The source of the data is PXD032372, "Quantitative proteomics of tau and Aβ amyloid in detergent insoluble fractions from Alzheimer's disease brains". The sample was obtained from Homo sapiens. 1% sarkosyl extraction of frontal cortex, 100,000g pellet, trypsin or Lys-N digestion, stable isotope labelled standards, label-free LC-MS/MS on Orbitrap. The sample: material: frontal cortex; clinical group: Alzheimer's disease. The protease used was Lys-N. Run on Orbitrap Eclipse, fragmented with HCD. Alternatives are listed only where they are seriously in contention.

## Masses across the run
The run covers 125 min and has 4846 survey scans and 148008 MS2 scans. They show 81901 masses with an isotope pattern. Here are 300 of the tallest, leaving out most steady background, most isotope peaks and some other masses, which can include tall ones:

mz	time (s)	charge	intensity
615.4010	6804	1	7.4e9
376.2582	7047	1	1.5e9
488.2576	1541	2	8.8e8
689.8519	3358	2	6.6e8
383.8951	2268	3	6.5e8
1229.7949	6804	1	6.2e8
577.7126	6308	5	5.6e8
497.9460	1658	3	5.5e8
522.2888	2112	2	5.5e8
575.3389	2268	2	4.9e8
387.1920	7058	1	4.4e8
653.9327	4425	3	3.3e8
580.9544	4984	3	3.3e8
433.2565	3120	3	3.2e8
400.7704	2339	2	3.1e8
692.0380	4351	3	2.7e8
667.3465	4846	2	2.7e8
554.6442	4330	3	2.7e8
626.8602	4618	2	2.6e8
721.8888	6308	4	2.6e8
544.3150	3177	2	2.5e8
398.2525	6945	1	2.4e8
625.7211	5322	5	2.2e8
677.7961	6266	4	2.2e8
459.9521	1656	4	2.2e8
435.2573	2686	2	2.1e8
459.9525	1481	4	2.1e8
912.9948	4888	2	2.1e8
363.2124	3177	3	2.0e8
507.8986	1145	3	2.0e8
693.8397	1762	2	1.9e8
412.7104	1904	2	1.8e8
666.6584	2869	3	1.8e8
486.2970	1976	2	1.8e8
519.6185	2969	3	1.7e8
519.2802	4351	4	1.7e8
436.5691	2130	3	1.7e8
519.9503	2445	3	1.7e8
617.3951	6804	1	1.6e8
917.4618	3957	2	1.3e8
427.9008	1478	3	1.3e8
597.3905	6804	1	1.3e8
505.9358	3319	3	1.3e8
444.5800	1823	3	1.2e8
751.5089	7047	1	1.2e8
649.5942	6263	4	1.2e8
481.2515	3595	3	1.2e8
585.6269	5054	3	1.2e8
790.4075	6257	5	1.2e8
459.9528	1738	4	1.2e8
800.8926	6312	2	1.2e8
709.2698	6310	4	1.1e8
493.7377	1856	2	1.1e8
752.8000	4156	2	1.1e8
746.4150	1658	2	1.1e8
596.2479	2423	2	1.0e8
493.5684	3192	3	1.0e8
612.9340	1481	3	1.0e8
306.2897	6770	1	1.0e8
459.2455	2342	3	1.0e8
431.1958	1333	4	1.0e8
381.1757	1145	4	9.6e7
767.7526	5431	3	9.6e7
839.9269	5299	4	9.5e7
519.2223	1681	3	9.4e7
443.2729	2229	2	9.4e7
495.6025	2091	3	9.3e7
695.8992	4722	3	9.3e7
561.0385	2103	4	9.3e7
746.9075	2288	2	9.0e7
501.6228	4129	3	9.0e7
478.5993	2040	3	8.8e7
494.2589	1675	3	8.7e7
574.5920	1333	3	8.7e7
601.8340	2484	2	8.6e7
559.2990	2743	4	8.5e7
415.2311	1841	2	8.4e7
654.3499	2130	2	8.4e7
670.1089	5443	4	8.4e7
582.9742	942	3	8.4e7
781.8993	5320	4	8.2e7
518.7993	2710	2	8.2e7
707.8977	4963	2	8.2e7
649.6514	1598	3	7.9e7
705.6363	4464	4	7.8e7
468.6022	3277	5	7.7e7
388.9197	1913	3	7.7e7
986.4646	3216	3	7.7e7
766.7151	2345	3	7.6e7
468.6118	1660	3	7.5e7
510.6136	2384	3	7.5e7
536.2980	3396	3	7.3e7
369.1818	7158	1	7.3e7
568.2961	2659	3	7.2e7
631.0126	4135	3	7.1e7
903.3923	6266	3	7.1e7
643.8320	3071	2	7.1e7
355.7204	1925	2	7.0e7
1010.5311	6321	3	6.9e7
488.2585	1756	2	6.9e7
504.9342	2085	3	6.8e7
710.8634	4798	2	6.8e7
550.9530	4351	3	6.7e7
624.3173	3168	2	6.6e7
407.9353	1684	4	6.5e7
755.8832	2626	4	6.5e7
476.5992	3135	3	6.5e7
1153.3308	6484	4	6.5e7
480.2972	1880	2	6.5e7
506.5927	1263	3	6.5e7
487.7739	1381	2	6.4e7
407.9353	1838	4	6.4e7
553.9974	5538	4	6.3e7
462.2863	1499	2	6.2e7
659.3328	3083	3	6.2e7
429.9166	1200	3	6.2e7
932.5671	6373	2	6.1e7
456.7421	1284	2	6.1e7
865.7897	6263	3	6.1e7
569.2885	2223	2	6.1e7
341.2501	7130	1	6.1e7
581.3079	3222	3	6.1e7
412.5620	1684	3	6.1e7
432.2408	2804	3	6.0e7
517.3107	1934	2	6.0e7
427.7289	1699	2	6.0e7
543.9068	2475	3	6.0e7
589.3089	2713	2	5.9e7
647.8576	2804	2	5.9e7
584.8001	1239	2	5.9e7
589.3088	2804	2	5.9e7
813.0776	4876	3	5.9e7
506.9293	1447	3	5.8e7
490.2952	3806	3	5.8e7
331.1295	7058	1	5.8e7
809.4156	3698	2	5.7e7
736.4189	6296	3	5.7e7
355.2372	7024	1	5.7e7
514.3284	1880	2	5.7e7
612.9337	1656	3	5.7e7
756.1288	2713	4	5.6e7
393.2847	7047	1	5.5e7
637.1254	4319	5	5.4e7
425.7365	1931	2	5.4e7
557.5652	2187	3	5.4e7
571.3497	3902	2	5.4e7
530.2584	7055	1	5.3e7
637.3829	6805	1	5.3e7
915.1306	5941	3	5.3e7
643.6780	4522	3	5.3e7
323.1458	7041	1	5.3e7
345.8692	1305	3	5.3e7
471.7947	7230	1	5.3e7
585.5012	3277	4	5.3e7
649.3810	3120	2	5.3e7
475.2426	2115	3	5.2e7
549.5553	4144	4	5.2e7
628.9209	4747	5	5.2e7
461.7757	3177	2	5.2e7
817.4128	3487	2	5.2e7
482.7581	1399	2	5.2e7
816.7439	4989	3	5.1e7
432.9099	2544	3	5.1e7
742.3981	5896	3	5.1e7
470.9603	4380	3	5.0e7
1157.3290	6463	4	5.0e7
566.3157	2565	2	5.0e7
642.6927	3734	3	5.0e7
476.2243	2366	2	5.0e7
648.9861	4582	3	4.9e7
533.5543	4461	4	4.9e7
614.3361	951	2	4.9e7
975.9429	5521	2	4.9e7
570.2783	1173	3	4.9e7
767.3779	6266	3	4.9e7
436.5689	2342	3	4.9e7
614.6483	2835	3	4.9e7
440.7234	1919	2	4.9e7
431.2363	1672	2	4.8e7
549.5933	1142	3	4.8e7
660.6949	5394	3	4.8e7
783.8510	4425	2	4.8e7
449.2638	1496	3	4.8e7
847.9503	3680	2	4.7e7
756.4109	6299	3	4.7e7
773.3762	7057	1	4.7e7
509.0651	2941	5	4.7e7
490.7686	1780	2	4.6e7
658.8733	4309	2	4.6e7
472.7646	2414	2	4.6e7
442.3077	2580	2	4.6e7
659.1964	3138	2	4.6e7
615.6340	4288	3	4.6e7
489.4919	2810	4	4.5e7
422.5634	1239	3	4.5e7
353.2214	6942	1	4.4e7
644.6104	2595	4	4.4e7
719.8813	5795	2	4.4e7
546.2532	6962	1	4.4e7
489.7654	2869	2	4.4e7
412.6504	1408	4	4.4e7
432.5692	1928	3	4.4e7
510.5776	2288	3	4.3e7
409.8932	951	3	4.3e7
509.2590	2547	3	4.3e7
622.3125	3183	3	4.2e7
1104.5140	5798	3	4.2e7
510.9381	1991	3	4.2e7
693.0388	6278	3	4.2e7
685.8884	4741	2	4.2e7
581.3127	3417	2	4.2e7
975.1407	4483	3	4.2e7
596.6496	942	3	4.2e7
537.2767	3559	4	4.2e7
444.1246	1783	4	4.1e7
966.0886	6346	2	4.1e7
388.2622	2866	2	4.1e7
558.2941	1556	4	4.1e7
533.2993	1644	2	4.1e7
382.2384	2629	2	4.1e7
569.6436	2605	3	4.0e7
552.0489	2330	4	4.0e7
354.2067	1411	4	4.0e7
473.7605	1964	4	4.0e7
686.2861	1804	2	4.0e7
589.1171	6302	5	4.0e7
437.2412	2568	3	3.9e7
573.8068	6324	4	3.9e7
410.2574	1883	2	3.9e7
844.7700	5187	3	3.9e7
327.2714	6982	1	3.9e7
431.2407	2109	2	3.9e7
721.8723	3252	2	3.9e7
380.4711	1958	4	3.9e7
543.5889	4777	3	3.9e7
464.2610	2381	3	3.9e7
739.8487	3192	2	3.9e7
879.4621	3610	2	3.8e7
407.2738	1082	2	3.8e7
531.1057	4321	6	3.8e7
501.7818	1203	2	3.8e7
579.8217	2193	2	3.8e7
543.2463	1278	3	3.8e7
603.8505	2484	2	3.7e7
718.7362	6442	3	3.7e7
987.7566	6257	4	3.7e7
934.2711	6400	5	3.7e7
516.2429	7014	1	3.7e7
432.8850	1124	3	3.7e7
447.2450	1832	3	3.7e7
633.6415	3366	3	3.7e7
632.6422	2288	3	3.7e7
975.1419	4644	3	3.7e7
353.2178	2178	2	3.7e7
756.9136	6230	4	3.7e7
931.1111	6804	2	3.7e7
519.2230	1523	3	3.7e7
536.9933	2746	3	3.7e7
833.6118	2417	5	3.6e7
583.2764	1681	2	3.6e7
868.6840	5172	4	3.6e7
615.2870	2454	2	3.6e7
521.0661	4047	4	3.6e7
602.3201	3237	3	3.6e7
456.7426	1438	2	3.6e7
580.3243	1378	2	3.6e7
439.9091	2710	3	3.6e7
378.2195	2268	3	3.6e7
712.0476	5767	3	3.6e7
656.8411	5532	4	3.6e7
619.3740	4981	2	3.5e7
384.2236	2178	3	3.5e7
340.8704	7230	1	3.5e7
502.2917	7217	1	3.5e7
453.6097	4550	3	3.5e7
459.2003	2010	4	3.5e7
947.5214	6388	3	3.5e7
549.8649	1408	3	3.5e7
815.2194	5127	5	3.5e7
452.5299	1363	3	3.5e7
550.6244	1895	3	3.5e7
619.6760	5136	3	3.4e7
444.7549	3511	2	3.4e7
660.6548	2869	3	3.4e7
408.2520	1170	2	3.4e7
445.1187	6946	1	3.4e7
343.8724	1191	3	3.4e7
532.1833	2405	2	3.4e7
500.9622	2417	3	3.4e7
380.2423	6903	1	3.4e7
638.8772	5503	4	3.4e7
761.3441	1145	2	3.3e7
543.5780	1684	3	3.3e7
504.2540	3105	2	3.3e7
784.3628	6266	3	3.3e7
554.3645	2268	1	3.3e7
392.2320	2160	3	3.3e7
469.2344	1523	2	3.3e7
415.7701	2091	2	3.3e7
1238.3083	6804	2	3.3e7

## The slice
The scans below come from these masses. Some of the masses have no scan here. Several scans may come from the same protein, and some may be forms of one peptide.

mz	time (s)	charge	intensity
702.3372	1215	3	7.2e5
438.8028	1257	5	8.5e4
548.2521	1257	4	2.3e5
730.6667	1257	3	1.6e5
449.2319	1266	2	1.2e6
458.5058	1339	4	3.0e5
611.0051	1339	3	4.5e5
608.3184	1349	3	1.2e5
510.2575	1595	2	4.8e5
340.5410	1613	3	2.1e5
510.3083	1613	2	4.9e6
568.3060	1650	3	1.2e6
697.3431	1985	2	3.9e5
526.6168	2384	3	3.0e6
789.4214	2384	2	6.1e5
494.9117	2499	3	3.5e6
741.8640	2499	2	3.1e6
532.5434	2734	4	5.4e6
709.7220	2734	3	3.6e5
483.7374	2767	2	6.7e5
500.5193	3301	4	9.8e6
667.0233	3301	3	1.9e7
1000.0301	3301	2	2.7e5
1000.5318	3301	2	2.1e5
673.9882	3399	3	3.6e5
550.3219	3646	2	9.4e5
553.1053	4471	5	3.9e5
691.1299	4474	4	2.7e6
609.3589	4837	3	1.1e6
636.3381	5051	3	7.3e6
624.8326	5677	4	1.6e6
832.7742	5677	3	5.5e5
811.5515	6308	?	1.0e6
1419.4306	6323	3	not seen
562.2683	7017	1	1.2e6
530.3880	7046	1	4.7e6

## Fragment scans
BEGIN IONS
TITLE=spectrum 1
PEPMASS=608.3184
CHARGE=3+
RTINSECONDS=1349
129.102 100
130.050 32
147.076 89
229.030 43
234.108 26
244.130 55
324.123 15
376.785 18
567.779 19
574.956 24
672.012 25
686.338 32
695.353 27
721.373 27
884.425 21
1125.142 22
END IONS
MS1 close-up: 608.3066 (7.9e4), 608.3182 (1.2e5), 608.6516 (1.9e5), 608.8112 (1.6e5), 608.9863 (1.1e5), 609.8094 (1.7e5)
Top hit: KKTEKSNIEETTISSQ
Est. probability: 0.90
Source protein: Alpha-internexin (INA, Q16352)
Peak identities: b2++ (129.10), y1-NH3+ (130.05), y1+ (147.08), y2+ (234.11), b12++ (695.35)

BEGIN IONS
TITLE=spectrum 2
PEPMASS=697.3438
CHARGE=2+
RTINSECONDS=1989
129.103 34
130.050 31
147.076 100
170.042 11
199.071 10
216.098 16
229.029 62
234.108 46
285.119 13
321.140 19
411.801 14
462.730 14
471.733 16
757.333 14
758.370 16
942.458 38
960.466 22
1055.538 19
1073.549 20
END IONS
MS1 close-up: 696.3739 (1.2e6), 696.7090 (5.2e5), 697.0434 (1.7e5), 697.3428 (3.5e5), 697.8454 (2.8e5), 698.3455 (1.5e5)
Top hit: KSNIEE[Carbamidomethyl]TTISSQ
Est. probability: 0.15
Competing matches: KSNIE[Carbamidomethyl]ETTISSQ (confidence 0.15)
Same sequence; the site is what is uncertain.
Source protein: Alpha-internexin (INA, Q16352), if the peptide is right
Peak identities (top candidate): y1-NH3+ (130.05), y1+ (147.08), y2-H2O+ (216.10), y2+ (234.11), y3+ (321.14), b8-H2O++ (471.73), b6+ (758.37), b8-H2O+ (942.46), b8+ (960.47), b9-H2O+ (1055.54), b9+ (1073.55)

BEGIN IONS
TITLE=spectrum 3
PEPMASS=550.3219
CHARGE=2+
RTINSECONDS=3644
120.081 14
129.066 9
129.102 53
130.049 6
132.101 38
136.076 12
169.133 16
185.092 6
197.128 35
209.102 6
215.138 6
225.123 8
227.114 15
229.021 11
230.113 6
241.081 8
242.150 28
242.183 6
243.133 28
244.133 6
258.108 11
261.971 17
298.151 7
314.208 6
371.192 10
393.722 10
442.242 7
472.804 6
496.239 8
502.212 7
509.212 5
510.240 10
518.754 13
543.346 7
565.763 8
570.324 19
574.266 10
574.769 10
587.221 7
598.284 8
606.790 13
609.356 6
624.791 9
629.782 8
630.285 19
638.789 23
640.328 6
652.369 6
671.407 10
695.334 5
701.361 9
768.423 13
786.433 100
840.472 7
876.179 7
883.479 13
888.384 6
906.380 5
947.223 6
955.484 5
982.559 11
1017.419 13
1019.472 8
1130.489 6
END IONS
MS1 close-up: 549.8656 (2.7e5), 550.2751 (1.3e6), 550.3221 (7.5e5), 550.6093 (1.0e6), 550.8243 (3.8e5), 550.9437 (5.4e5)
Top hit: KLSLTQDPVV
Est. probability: 0.99
Source protein: Heat shock 70 kDa protein 4L (HSPA4L, O95757)
Peak identities: b2+ (242.18), y3+ (314.21), b7++ (393.72), b8++ (442.24), b5+ (543.35), y6-H2O+ (640.33), b6+ (671.41), b7-H2O+ (768.42), b7+ (786.43), b8+ (883.48), b9+ (982.56)

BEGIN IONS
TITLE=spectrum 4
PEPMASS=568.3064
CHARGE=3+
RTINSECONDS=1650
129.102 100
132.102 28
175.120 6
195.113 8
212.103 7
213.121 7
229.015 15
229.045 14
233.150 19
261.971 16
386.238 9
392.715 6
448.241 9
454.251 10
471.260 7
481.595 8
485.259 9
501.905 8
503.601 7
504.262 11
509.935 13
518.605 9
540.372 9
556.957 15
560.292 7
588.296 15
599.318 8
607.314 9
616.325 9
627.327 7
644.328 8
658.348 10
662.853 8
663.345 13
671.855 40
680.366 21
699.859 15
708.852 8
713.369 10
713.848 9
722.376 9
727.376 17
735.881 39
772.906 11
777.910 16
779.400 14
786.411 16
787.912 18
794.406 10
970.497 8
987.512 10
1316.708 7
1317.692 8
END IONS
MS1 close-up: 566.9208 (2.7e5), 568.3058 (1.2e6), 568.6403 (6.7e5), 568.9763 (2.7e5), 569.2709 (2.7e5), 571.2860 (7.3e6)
Top hit: KSAVSDKQDRLNQTL
Est. probability: 0.99
Source protein: Heat shock 70 kDa protein 4L (HSPA4L, O95757)
Peak identities: y1+ (132.10), y2+ (233.15), b4+ (386.24), y8-H2O++ (485.26), b6+ (588.30), y10-NH3++ (607.31), b12-H2O++ (662.85), b12-NH3++ (663.35), b12++ (671.86), y12-H2O++ (699.86), b13-NH3++ (727.38), b13++ (735.88), b14-NH3++ (777.91), y14-NH3++ (779.40), b14++ (786.41), y14++ (787.91), y8-NH3+ (970.50), y8+ (987.51), y11+ (1317.69)

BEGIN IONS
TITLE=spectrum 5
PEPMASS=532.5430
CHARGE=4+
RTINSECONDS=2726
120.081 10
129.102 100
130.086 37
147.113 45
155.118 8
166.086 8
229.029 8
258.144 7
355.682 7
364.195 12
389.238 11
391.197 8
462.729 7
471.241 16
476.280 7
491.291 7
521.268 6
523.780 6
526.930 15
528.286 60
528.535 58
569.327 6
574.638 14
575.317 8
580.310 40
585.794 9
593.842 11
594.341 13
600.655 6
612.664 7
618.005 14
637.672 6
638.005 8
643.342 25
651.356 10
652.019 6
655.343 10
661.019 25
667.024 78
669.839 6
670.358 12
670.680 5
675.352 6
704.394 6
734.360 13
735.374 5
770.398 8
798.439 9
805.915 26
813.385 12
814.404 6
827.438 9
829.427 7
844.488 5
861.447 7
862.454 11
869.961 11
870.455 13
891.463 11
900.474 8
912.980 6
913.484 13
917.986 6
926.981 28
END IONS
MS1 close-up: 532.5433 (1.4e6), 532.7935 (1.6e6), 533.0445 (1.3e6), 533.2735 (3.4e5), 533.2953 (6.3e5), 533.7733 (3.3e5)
Top hit: KAQQRDVDGATLARLDLEK
Est. probability: 0.99
Source protein: Alpha-internexin (INA, Q16352)
Peak identities: y1-H2O+ (129.10), y1-NH3+ (130.09), y1+ (147.11), y2-H2O+ (258.14), b6-NH3++ (355.68), b6++ (364.20), y3+ (389.24), b8-NH3++ (462.73), b8++ (471.24), precursor-NH3++++ (528.29), precursor-NH3++++ M+1 (528.54), b16+++ (580.31), b11++ (585.79), y11++ (593.84), b5-H2O+ (594.34), y16+++ (600.66), b17+++ (618.01), y17+++ (643.34), y12++ (651.36), b18+++ (661.02), y18+++ (667.02), y7+ (844.49), b16-NH3++ (861.45), b16++ (869.96), b16++ M+1 (870.46), y16++ (900.47), b17-NH3++ (917.99)

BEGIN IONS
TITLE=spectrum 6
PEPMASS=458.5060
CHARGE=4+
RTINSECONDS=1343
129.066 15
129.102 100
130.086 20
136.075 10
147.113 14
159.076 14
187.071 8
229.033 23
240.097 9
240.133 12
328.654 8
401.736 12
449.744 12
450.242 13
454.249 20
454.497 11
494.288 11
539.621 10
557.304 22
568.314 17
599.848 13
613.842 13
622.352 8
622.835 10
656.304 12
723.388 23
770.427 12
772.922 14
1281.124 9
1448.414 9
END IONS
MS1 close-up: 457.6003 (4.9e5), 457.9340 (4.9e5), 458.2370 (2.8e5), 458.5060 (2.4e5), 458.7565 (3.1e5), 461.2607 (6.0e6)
Top hit: KSAVSDKQDRLNQTLK
Est. probability: 0.90
Source protein: Heat shock 70 kDa protein 4L (HSPA4L, O95757)
Peak identities: y1-H2O+ (129.10), y1-NH3+ (130.09), y1+ (147.11), precursor-NH3++++ (454.25), precursor-NH3++++ M+1 (454.50), y8++ (494.29), y15+++ (568.31), y10-NH3++ (613.84), y10++ (622.35), y12++ (723.39), y13++ (772.92)

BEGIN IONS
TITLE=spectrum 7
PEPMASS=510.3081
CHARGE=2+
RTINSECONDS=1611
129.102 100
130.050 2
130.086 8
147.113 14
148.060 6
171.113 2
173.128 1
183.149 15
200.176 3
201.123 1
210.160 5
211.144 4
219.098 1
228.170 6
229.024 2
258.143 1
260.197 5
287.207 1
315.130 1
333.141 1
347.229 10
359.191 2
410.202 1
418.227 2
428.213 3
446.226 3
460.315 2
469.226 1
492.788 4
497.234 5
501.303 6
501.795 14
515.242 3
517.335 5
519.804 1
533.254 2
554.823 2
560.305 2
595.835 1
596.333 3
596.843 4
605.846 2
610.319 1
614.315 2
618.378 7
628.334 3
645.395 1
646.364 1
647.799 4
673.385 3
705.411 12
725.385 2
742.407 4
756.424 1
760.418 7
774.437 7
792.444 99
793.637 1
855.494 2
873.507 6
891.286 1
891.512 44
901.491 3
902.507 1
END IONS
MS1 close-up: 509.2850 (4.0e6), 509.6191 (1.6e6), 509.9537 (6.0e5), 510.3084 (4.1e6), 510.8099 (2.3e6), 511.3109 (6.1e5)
Top hit: KVSSTGLSLK
Est. probability: 0.99
Source protein: Alpha-internexin (INA, Q16352)
Peak identities: y1-H2O+ (129.10), y1-NH3+ (130.09), y1+ (147.11), internal GL (171.11), internal LS-CO (173.13), a2+ (200.18), internal LS (201.12), b2-H2O+ (210.16), b2-NH3+ (211.14), b2+ (228.17), internal GLS (258.14), y2+ (260.20), a3+ (287.21), internal SSTG (333.14), y3+ (347.23), internal STGL (359.19), y4+ (460.32), precursor-H2O++ (501.30), precursor-NH3++ (501.80), y5+ (517.34), b6+ (560.31), y6+ (618.38), a7+ (645.40), b7+ (673.39), y7+ (705.41), b8-H2O+ (742.41), b8+ (760.42), y8-H2O+ (774.44), y8+ (792.44), b9-H2O+ (855.49), b9+ (873.51), y9+ (891.51)

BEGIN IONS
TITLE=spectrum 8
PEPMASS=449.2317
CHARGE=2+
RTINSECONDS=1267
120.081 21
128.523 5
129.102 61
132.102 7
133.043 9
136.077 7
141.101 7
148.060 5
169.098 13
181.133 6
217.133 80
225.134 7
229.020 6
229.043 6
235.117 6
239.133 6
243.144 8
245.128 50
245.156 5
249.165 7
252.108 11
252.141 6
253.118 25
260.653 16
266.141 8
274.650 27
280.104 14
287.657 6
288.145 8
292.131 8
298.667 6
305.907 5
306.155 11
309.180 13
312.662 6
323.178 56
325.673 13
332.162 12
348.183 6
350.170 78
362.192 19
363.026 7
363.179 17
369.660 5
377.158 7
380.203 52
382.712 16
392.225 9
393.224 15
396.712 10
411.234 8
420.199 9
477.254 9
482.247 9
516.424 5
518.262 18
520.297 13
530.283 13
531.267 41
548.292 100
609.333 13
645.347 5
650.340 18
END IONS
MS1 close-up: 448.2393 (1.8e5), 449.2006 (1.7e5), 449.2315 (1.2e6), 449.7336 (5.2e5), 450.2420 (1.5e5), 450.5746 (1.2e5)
Top hit: KNHPAPFS
Est. probability: 0.99
Source protein: Heat shock 70 kDa protein 4L (HSPA4L, O95757)
Peak identities: F immonium (120.08), internal PA-CO (141.10), internal PA (169.10), internal PF-CO (217.13), b2-H2O+ (225.13), internal HP (235.12), b4++ (239.13), b2+ (243.14), internal PF (245.13), internal NH (252.11), y2+ (253.12), b5-NH3++ (266.14), b5++ (274.65), internal HPA (306.16), b6++ (323.18), y3-H2O+ (332.16), y3+ (350.17), b3-H2O+ (362.19), b3-NH3+ (363.18), b3+ (380.20), b7++ (396.71), internal NHPA (420.20), b4+ (477.25), y5+ (518.26), a5+ (520.30), b5-H2O+ (530.28), b5-NH3+ (531.27), b5+ (548.29), b6+ (645.35)

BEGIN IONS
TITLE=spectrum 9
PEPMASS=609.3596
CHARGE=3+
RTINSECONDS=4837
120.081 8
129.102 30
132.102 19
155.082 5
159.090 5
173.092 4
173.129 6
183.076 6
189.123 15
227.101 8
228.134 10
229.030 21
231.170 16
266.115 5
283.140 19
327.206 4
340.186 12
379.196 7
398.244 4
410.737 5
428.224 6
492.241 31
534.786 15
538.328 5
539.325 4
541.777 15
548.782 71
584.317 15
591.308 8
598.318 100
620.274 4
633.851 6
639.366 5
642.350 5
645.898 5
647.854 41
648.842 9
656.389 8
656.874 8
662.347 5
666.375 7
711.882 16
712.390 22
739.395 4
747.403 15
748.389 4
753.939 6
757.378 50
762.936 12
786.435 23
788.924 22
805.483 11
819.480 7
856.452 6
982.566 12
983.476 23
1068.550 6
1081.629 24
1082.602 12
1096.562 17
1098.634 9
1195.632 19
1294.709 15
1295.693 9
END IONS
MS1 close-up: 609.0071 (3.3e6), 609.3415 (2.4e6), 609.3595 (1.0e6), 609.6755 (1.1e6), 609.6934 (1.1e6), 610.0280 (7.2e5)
Top hit: KLSLTQDPVVKVSEIVA
Est. probability: 0.90
Source protein: Heat shock 70 kDa protein 4L (HSPA4L, O95757)
Peak identities: y2+ (189.12), b6-H2O++ (327.21), y12-NH3++ (633.85), b12-H2O++ (645.90), b14-H2O++ (753.94), b14++ (762.94), b7+ (786.44), b15++ (819.48), b9+ (982.57), b10+ (1081.63)
Looks chimeric with: KRDIEDPEIVVQATVL [z=3] - y1+ (132.10), y2+ (231.17), b8+ (983.48), b9+ (1096.56), b10+ (1195.63), b11+ (1294.71)

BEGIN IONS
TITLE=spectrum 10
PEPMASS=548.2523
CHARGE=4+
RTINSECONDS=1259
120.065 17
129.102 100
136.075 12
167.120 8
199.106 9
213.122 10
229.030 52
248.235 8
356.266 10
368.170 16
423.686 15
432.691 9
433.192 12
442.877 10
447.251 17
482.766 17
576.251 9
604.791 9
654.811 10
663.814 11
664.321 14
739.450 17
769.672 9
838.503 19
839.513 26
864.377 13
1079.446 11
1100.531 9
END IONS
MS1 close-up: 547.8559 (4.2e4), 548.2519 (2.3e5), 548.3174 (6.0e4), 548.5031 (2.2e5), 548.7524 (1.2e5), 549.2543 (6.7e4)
Top hit: KC[Carbamidomethyl]HAEHTPEEEIDHTGAKT
Est. probability: 0.60
Source protein: Heat shock 70 kDa protein 4L (HSPA4L, O95757), if the peptide is right
Peak identities: y1+ (120.07), b7-H2O++ (423.69), b7++ (432.69), y12+++ (442.88), y12-H2O++ (654.81), y12++ (663.81), y12++ M+1 (664.32), b7+ (864.38), y10+ (1100.53)

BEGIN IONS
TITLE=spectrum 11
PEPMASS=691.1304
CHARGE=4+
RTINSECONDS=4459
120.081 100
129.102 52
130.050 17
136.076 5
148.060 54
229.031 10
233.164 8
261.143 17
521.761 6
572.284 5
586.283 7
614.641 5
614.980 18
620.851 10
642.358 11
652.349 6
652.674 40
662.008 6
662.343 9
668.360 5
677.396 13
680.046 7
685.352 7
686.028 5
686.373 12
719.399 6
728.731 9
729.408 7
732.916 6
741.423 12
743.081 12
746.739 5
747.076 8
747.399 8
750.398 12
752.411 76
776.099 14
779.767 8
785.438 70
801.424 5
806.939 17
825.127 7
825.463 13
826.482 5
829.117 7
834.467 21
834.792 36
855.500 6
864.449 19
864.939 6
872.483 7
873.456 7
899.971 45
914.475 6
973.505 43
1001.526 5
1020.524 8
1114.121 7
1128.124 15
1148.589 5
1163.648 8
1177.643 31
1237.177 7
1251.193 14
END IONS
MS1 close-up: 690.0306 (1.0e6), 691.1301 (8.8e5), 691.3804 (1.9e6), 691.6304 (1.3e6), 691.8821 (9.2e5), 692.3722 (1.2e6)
Top hit: KIIRTNEKEQLQGLNDRFAVFIE
Est. probability: 0.90
Source protein: Alpha-internexin (INA, Q16352)
Peak identities: F immonium (120.08), y1-H2O+ (130.05), y1+ (148.06), y2+ (261.14), b10++ (620.85), b11++ (677.40), b18+++ (728.73), b12-NH3++ (732.92), b12++ (741.42), b19+++ (752.41), b20+++ (785.44), b14++ (826.48), b21+++ (834.47), b7+ (855.50), y7-NH3+ (864.45), b19++ (1128.12), b20++ (1177.64), b21++ (1251.19)

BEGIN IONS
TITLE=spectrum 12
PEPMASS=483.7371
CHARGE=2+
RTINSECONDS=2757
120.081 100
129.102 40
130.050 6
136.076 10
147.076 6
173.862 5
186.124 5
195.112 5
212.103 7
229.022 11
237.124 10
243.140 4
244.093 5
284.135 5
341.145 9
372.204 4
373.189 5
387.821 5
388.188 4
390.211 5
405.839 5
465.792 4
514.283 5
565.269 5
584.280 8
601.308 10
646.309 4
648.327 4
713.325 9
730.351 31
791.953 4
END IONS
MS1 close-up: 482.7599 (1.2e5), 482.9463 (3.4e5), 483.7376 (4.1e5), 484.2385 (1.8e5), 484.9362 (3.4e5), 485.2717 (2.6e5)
Top hit: KNFPNEFA
Est. probability: 0.80
Source protein: Density-regulated protein (DENR, O43583), if the peptide is right
Peak identities: F immonium (120.08), internal PN (212.10), y2+ (237.12), b2+ (243.14), internal NE (244.09), internal PNE (341.15), b3-H2O+ (372.20), b3-NH3+ (373.19), b3+ (390.21), b5-NH3+ (584.28), b5+ (601.31), b6-NH3+ (713.33), b6+ (730.35)

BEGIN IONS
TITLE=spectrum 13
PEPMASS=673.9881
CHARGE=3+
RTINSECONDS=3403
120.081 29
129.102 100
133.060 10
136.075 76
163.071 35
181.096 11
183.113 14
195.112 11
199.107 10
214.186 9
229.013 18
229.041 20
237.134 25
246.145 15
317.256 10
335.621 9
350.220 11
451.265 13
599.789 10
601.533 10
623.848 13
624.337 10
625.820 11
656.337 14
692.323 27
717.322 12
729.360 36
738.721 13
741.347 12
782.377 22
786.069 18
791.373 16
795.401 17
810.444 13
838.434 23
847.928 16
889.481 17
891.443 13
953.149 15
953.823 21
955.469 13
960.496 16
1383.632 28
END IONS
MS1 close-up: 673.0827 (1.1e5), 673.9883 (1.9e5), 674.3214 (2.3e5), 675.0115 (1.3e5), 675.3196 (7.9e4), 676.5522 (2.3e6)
Top hit: KTHSVN[Deamidated]GITEEADPTIYSG
Est. probability: 0.80
Source protein: Cold shock domain-containing protein E1 (CSDE1, O75534), if the peptide is right
Peak identities: Y immonium (136.08), y2+ (163.07), b13++ (692.32), b15-H2O++ (782.38), b15++ (791.37), a8+ (810.44), b8+ (838.43), b16++ (847.93), b13+ (1383.63)

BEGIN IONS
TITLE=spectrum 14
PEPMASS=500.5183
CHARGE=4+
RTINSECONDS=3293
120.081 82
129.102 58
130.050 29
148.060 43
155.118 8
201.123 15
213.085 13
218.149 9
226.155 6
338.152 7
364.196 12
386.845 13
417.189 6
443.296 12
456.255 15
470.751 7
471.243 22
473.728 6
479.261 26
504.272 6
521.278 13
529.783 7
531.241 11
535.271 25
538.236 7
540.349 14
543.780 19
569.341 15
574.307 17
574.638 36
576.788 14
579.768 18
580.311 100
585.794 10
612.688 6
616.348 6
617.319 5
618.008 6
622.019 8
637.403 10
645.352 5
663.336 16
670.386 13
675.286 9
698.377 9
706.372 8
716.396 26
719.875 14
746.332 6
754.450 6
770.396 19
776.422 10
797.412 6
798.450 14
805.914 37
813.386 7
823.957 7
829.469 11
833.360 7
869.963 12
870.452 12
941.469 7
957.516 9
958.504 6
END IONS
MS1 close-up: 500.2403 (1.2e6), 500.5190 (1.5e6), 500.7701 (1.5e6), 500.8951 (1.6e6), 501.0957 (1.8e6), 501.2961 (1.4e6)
Relative to scan 5, this peptide measures about 128.10 Da lighter. Shared peaks include that scan's b6++, b8++, b11++, b16++, b16+++ and b17+++. Moved by the same mass: scan 5's y7+ to 716.40 (y6+ here).
Top hit: KAQQRDVDGATLARLDLE
Est. probability: 0.99
Source protein: Alpha-internexin (INA, Q16352)
Peak identities: y1-H2O+ (130.05), y1+ (148.06), b6++ (364.20), b4+ (456.26), b8++ (471.24), b14+++ (504.27), y10-NH3++ (521.28), b10++ (535.27), b11-H2O++ (576.79), b16+++ (580.31), b11++ (585.79), b17+++ (618.01), y5+ (645.35), y6-H2O+ (698.38), y6+ (716.40), y7+ (829.47), b16++ (869.96), b8+ (941.47)

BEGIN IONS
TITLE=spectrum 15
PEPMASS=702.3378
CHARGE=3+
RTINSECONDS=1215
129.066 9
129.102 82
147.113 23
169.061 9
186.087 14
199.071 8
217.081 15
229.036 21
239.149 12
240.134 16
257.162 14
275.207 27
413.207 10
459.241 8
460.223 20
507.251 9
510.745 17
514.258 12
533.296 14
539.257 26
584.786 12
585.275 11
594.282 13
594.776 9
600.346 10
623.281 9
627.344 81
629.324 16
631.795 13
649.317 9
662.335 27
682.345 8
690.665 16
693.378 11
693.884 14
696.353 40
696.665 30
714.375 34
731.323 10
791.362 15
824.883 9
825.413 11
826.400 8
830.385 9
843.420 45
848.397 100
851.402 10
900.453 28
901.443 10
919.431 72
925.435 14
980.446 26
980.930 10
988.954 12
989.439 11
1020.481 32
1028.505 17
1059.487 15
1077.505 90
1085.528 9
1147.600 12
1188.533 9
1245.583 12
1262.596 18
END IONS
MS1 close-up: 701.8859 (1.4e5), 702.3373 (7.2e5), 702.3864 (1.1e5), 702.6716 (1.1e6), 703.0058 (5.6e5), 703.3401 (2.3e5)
Top hit: KQEAGISEGQGTAGEEEEKK
Est. probability: 0.99
Source protein: Density-regulated protein (DENR, O43583)
Peak identities: internal AG (129.07), y1-H2O+ (129.10), y1+ (147.11), internal GQ (186.09), internal SE-H2O (199.07), internal SE (217.08), b2-H2O+ (239.15), b2-NH3+ (240.13), b2+ (257.16), y2+ (275.21), b8-H2O++ (413.21), y8++ (460.22), y9++ (510.75), b5+ (514.26), y4+ (533.30), y10++ (539.26), b12-H2O++ (584.79), b12-NH3++ (585.28), y11-H2O++ (594.28), y11-NH3++ (594.78), y12-NH3++ (623.28), b6+ (627.34), y12++ (631.80), y5+ (662.34), precursor-NH3+++ (696.67), b7+ (714.38), y14-NH3++ (731.32), y16++ (824.88), b8-H2O+ (825.41), b8-NH3+ (826.40), y7-H2O+ (830.39), b8+ (843.42), y7+ (848.40), y17-H2O++ (851.40), b9+ (900.45), y8+ (919.43), y19-NH3++ (980.45), y19++ (988.95), y9+ (1020.48), b10+ (1028.51), y10-H2O+ (1059.49), y10+ (1077.51), b11+ (1085.53), y11-NH3+ (1188.53), y12+ (1262.60)

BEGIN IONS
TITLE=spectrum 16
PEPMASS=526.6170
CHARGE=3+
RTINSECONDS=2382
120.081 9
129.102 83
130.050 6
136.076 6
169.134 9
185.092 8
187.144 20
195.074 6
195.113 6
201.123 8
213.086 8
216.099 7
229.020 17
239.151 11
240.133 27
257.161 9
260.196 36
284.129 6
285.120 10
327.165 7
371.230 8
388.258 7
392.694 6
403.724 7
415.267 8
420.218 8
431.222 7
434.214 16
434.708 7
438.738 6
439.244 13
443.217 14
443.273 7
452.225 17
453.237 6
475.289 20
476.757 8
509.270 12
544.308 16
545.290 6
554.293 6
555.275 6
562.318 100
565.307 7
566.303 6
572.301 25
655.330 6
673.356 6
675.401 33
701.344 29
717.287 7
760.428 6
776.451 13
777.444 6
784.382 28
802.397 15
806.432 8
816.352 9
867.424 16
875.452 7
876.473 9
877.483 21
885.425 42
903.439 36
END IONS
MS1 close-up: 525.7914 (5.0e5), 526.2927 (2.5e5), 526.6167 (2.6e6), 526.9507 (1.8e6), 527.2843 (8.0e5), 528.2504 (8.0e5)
Top hit: KSNIEETTISSQKI
Est. probability: 0.99
Source protein: Alpha-internexin (INA, Q16352)
Peak identities: internal IS (201.12), internal SQ (216.10), internal QK (257.16), y2+ (260.20), y3-NH3+ (371.23), y3+ (388.26), b7-H2O++ (392.69), internal SSQK (431.22), y8++ (439.24), b8-H2O++ (443.22), b8++ (452.23), y4+ (475.29), y5-H2O+ (544.31), y5-NH3+ (545.29), b5-H2O+ (554.29), b5-NH3+ (555.28), y5+ (562.32), b5+ (572.30), y6+ (675.40), b6+ (701.34), y7+ (776.45), b7-H2O+ (784.38), b7+ (802.40), y8+ (877.48), b8-H2O+ (885.43), b8+ (903.44)

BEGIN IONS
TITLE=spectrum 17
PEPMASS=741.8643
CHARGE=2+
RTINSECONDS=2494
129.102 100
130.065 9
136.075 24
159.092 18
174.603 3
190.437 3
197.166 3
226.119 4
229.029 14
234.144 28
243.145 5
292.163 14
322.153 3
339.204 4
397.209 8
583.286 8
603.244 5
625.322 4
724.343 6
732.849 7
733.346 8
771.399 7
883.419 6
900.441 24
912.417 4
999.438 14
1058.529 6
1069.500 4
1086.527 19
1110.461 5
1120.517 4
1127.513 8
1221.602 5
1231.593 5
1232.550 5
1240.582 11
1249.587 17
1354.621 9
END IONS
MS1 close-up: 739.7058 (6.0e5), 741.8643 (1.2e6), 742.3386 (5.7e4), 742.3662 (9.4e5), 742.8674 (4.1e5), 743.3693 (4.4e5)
Top hit: KNLQSAEEWYKS
Est. probability: 0.99
Source protein: Alpha-internexin (INA, Q16352)
Peak identities: Y immonium (136.08), W immonium (159.09), b2-NH3+ (226.12), y2+ (234.14), b2+ (243.15), internal YK (292.16), b3-NH3+ (339.20), y3+ (397.21), y4+ (583.29), b6-NH3+ (625.32), precursor-H2O++ (732.85), precursor-NH3++ (733.35), b7+ (771.40), b8-NH3+ (883.42), b8+ (900.44), y7+ (912.42), y8+ (999.44), a9+ (1058.53), b9-NH3+ (1069.50), b9+ (1086.53), y9-NH3+ (1110.46), y9+ (1127.51), b10-H2O+ (1231.59), b10-NH3+ (1232.55), y10+ (1240.58), b10+ (1249.59), y11+ (1354.62)

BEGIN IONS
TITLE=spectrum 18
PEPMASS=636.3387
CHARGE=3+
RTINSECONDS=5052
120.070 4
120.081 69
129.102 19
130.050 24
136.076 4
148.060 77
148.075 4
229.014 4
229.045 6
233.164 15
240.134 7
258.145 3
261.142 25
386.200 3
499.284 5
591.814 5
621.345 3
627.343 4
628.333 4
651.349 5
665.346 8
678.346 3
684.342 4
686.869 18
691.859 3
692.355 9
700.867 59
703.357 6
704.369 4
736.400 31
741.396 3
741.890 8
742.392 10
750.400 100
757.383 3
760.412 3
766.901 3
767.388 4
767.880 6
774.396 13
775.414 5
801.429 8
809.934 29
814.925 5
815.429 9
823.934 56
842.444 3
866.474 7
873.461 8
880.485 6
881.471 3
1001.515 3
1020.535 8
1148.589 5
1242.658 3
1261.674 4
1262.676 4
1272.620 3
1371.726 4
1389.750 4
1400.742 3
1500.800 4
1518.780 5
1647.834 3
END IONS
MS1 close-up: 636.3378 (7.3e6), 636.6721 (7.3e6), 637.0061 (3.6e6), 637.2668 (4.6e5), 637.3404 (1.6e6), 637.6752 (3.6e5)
Compared with scan 11, the neutral mass is about 854.50 Da lighter. Recurring here: that scan's y1+ and y2+. Shifted by that mass, divided by the ion's charge: scan 11's b19++ to 700.87 (b12++ here), b20++ to 750.40 (b13++ here), b21++ to 823.93 (b14++ here).
Top hit: KEQLQGLNDRFAVFIE
Est. probability: 0.99
Source protein: Alpha-internexin (INA, Q16352)
Peak identities: F immonium (120.08), y1-H2O+ (130.05), y1+ (148.06), b2-H2O+ (240.13), b2+ (258.15), y2+ (261.14), b3+ (386.20), b4+ (499.28), b10++ (591.81), b5+ (627.34), b11++ (665.35), b12-H2O++ (691.86), b12-NH3++ (692.36), b12++ (700.87), b13-H2O++ (741.40), b13-NH3++ (741.89), b13-NH3++ M+1 (742.39), b13++ (750.40), b14-H2O++ (814.93), b14-NH3++ (815.43), b14++ (823.93), b15++ (880.49), y7+ (881.47), b12+ (1400.74)

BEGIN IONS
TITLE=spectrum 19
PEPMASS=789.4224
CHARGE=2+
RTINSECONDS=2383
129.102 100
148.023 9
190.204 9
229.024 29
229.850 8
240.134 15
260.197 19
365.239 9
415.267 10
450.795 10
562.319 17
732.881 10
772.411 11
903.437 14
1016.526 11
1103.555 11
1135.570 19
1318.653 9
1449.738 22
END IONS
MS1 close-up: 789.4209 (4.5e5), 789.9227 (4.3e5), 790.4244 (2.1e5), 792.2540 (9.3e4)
Same neutral mass as scan 16, at another charge and at about the same time. Recurring here: that scan's b8+, y2+ and y5+.
Top hit: KSNIEETTISSQKI
Est. probability: 0.90
Source protein: Alpha-internexin (INA, Q16352)
Peak identities: y2+ (260.20), y5+ (562.32), b8+ (903.44), b9+ (1016.53), b10+ (1103.56), y10+ (1135.57), b12+ (1318.65), y13+ (1449.74)

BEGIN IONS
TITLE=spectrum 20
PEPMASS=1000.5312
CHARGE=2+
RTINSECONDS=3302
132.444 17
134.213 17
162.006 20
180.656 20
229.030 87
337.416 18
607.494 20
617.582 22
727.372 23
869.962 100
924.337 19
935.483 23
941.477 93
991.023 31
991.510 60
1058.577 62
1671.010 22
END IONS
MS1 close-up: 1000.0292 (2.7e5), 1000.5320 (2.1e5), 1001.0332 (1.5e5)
Top hit: KAQQRDVDGATLARLDLE picked at isotope +1
Est. probability: 0.60
Source protein: Alpha-internexin (INA, Q16352), if the peptide is right
Peak identities: b6+ (727.37), b16++ (869.96), b8+ (941.48), precursor-H2O++ (991.02), precursor-NH3++ (991.51), y10+ (1058.58)

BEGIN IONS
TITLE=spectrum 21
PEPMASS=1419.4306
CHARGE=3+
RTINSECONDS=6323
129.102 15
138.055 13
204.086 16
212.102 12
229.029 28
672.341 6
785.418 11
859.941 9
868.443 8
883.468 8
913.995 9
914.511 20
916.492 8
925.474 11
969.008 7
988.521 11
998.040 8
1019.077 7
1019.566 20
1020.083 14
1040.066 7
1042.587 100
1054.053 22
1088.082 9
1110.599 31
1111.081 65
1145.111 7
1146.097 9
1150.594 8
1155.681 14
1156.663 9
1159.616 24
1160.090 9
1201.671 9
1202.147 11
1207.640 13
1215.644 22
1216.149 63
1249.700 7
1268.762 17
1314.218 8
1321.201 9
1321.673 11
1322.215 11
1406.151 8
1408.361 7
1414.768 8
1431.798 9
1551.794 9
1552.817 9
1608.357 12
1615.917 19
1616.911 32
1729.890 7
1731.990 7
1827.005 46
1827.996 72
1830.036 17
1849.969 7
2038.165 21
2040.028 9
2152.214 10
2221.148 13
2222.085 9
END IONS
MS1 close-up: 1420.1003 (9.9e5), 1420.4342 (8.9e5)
Top hit: KLLEGEETRFSTSGLSISGLNPLPNPSYLLPPRILSATTS
Est. probability: 0.60
Source protein: Alpha-internexin (INA, Q16352), if the peptide is right
Peak identities: internal PNPSYL (672.34), b16-NH3++ (859.94), b16++ (868.44), y17++ (914.00), b17-NH3++ (916.49), b19-NH3++ (988.52), y19++ (1019.08), y10+ (1042.59), b21++ (1110.60), b22-NH3++ (1150.59), y11+ (1155.68), b23++ (1215.64), b23++ M+1 (1216.15), y12+ (1268.76), b25++ (1321.20), y13-NH3+ (1414.77), y13+ (1431.80), y15+ (1615.92), y15+ M+1 (1616.91), y17+ (1827.01), y17+ M+1 (1828.00), y35-NH3++ (1849.97)

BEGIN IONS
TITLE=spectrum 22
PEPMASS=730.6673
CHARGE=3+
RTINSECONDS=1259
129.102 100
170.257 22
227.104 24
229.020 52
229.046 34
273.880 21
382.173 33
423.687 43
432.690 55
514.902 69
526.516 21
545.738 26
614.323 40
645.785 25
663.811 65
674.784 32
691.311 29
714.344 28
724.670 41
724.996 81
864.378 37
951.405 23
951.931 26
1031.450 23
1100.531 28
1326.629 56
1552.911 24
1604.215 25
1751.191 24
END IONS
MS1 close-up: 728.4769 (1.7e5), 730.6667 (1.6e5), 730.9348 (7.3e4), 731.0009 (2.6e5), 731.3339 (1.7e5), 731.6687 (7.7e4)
Top hit: KC[Carbamidomethyl]HAEHTPEEEIDHTGAKT
Est. probability: 0.90
Source protein: Heat shock 70 kDa protein 4L (HSPA4L, O95757)
Peak identities: internal PE (227.10), b6++ (382.17), b7-H2O++ (423.69), b7++ (432.69), b9++ (545.74), y6+ (614.32), y12++ (663.81), b11++ (674.78), y13++ (714.34), precursor-H2O+++ (724.67), precursor-NH3+++ (725.00), b7+ (864.38), y18++ (1031.45), y10+ (1100.53), y12+ (1326.63)

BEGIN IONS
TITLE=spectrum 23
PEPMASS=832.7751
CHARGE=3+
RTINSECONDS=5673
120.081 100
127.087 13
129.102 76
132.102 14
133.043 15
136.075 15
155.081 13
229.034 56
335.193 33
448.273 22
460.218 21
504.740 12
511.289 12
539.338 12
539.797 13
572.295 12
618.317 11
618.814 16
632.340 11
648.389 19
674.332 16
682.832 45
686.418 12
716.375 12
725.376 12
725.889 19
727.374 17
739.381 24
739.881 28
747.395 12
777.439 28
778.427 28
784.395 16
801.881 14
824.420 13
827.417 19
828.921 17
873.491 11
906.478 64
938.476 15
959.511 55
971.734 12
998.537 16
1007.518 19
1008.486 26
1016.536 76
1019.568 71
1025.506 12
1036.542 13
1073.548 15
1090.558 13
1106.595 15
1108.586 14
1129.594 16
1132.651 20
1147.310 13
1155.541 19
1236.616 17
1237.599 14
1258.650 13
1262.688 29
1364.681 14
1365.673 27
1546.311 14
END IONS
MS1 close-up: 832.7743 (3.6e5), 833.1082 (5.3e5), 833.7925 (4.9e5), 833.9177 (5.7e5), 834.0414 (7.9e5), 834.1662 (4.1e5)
Top hit: KKTSQIGESFEEILEETVISTK
Est. probability: 0.99
Source protein: Alpha-internexin (INA, Q16352)
Peak identities: F immonium (120.08), b2++ (129.10), y3+ (335.19), y4+ (448.27), b11++ (618.32), b11++ M+1 (618.81), y6+ (648.39), b12-NH3++ (674.33), b12++ (682.83), b6+ (686.42), b13++ (739.38), b13++ M+1 (739.88), y7+ (777.44), y8+ (906.48), b9+ (959.51), y9+ (1019.57), b10+ (1106.60), y10+ (1132.65), b12+ (1364.68)

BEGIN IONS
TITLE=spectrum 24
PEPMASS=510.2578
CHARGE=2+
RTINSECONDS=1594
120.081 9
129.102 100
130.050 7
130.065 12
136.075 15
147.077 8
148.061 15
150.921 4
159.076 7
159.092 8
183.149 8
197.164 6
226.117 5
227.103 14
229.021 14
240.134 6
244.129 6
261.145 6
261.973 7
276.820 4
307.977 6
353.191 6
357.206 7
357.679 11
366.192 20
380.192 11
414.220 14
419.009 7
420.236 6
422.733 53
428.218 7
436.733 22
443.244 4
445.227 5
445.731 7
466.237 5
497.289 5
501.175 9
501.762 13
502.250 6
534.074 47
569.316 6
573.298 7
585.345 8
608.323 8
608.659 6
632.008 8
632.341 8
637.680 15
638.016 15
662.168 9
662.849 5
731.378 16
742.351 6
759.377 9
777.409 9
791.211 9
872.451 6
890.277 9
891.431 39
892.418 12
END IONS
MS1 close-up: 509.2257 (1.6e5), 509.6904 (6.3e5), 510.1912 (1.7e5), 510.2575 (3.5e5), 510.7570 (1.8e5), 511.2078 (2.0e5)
Top hit: KC[Carbamidomethyl]RQWLE
Est. probability: 0.95
Source protein: Density-regulated protein (DENR, O43583)
Peak identities: y1-H2O+ (130.05), y1+ (148.06), W immonium (159.09), y2+ (261.15), y5-NH3++ (357.68), y5++ (366.19), b5++ (380.19), b6-NH3++ (428.22), b6++ (436.73), b3+ (445.23), b4+ (573.30), y5+ (731.38), b5-NH3+ (742.35), b5+ (759.38), b6+ (872.45), y6+ (891.43)

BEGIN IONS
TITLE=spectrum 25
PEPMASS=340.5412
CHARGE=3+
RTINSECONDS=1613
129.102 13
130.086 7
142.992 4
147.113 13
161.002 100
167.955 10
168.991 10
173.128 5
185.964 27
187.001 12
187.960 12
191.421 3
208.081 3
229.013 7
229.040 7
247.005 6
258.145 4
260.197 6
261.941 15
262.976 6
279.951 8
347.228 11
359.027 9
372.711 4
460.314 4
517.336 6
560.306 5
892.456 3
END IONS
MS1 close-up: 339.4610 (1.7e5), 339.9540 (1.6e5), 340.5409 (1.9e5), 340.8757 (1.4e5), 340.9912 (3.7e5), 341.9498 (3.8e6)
The same neutral mass as scan 7, at another charge and at about the same time. The peaks in common include that scan's b6+, y1+, y2+, y3+, y4+ and y5+.
Top hit: KVSSTGLSLK
Est. probability: 0.98
Source protein: Alpha-internexin (INA, Q16352)
Peak identities: y1-H2O+ (129.10), y1-NH3+ (130.09), y1+ (147.11), y2+ (260.20), y3+ (347.23), y4+ (460.31), y5+ (517.34), b6+ (560.31)

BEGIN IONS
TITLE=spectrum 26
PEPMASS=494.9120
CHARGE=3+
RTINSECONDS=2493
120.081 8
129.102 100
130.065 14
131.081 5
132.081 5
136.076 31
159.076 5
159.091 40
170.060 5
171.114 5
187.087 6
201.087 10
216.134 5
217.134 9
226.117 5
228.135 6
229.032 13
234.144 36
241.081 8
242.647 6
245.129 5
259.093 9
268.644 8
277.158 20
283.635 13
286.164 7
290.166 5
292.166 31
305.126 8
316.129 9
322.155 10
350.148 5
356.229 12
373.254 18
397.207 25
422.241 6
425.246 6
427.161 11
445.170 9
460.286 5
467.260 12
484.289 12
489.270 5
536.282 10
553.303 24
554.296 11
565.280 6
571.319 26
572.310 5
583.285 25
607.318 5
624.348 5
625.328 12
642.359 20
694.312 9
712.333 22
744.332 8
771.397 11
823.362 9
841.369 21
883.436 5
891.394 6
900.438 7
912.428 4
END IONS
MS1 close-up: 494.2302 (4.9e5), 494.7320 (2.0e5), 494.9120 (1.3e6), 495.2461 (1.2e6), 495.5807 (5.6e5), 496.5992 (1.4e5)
Same neutral mass as scan 17, at another charge and at about the same time. The peaks in common include that scan's b7+, b8+, y2+, y3+ and y4+.
Top hit: KNLQSAEEWYKS
Est. probability: 0.99
Source protein: Alpha-internexin (INA, Q16352)
Peak identities: internal SA-CO (131.08), Y immonium (136.08), internal SA (159.08), W immonium (159.09), internal AE (201.09), y2-H2O+ (216.13), b2-NH3+ (226.12), internal NL (228.14), y2+ (234.14), internal EE-H2O (241.08), b4++ (242.65), internal EE (259.09), b5-H2O++ (277.16), y4-NH3++ (283.64), b5++ (286.16), internal YK (292.17), internal EW (316.13), internal WY-CO (322.16), internal WY (350.15), b3+ (356.23), y3+ (397.21), internal EEW-H2O (427.16), internal EEW (445.17), b4-NH3+ (467.26), b4+ (484.29), b5-H2O+ (553.30), b5-NH3+ (554.30), y4-H2O+ (565.28), b5+ (571.32), y4+ (583.29), b6-H2O+ (624.35), b6-NH3+ (625.33), b6+ (642.36), y5-H2O+ (694.31), y5+ (712.33), b7+ (771.40), y6-H2O+ (823.36), y6+ (841.37), b8+ (900.44)

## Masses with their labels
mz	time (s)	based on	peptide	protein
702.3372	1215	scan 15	KQEAGISEGQGTAGEEEEKK	DENR
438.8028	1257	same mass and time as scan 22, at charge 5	KC[Carbamidomethyl]HAEHTPEEEIDHTGAKT	HSPA4L
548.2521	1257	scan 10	KC[Carbamidomethyl]HAEHTPEEEIDHTGAKT (uncertain)	HSPA4L, if the peptide is right
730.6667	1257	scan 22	KC[Carbamidomethyl]HAEHTPEEEIDHTGAKT	HSPA4L
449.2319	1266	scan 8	KNHPAPFS	HSPA4L
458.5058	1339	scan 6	KSAVSDKQDRLNQTLK	HSPA4L
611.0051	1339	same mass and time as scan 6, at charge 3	KSAVSDKQDRLNQTLK	HSPA4L
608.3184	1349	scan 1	KKTEKSNIEETTISSQ	INA
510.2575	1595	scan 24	KC[Carbamidomethyl]RQWLE	DENR
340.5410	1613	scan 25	KVSSTGLSLK	INA
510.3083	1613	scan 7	KVSSTGLSLK	INA
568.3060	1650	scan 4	KSAVSDKQDRLNQTL	HSPA4L
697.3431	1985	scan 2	KSNIEE[Carbamidomethyl]TTISSQ (only a guess)	INA, if the peptide is right
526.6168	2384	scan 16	KSNIEETTISSQKI	INA
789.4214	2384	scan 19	KSNIEETTISSQKI	INA
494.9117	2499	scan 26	KNLQSAEEWYKS	INA
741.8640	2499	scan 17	KNLQSAEEWYKS	INA
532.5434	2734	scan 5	KAQQRDVDGATLARLDLEK	INA
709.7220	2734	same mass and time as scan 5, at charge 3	KAQQRDVDGATLARLDLEK	INA
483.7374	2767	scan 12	KNFPNEFA (uncertain)	DENR, if the peptide is right
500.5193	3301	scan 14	KAQQRDVDGATLARLDLE	INA
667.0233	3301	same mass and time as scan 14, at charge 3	KAQQRDVDGATLARLDLE	INA
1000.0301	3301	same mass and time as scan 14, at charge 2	KAQQRDVDGATLARLDLE	INA
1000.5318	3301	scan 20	KAQQRDVDGATLARLDLE picked at isotope +1 (uncertain)	INA, if the peptide is right
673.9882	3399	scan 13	KTHSVN[Deamidated]GITEEADPTIYSG (uncertain)	CSDE1, if the peptide is right
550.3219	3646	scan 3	KLSLTQDPVV	HSPA4L
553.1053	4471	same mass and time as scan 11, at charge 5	KIIRTNEKEQLQGLNDRFAVFIE	INA
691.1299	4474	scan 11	KIIRTNEKEQLQGLNDRFAVFIE	INA
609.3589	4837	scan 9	KLSLTQDPVVKVSEIVA	HSPA4L
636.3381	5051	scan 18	KEQLQGLNDRFAVFIE	INA
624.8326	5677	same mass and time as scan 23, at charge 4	KKTSQIGESFEEILEETVISTK	INA
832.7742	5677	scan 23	KKTSQIGESFEEILEETVISTK	INA
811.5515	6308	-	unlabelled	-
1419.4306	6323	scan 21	KLLEGEETRFSTSGLSISGLNPLPNPSYLLPPRILSATTS (uncertain)	INA, if the peptide is right
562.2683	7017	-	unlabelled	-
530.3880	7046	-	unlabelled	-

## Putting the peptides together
- Scans 1, 5, 7, 11, 14, 16, 17, 18, 19, 23, 25 and 26: 9 peptides of Alpha-internexin (INA, Q16352). These scans cover residues 88-110, 197-215, 278-289, 438-447 and 461-499 of its 499 residues. Scans 2, 20 and 21 may belong here too.
- Scans 3, 4, 6, 8, 9 and 22: 6 peptides of Heat shock 70 kDa protein 4L (HSPA4L, O95757). These scans cover residues 422-429, 539-573 and 757-773 of its 839 residues. Scan 10 may belong here too.
- Scans 15 and 24: 2 peptides of Density-regulated protein (DENR, O43583). These scans cover residues 52-58 and 75-94 of its 198 residues. Scan 12 may belong here too.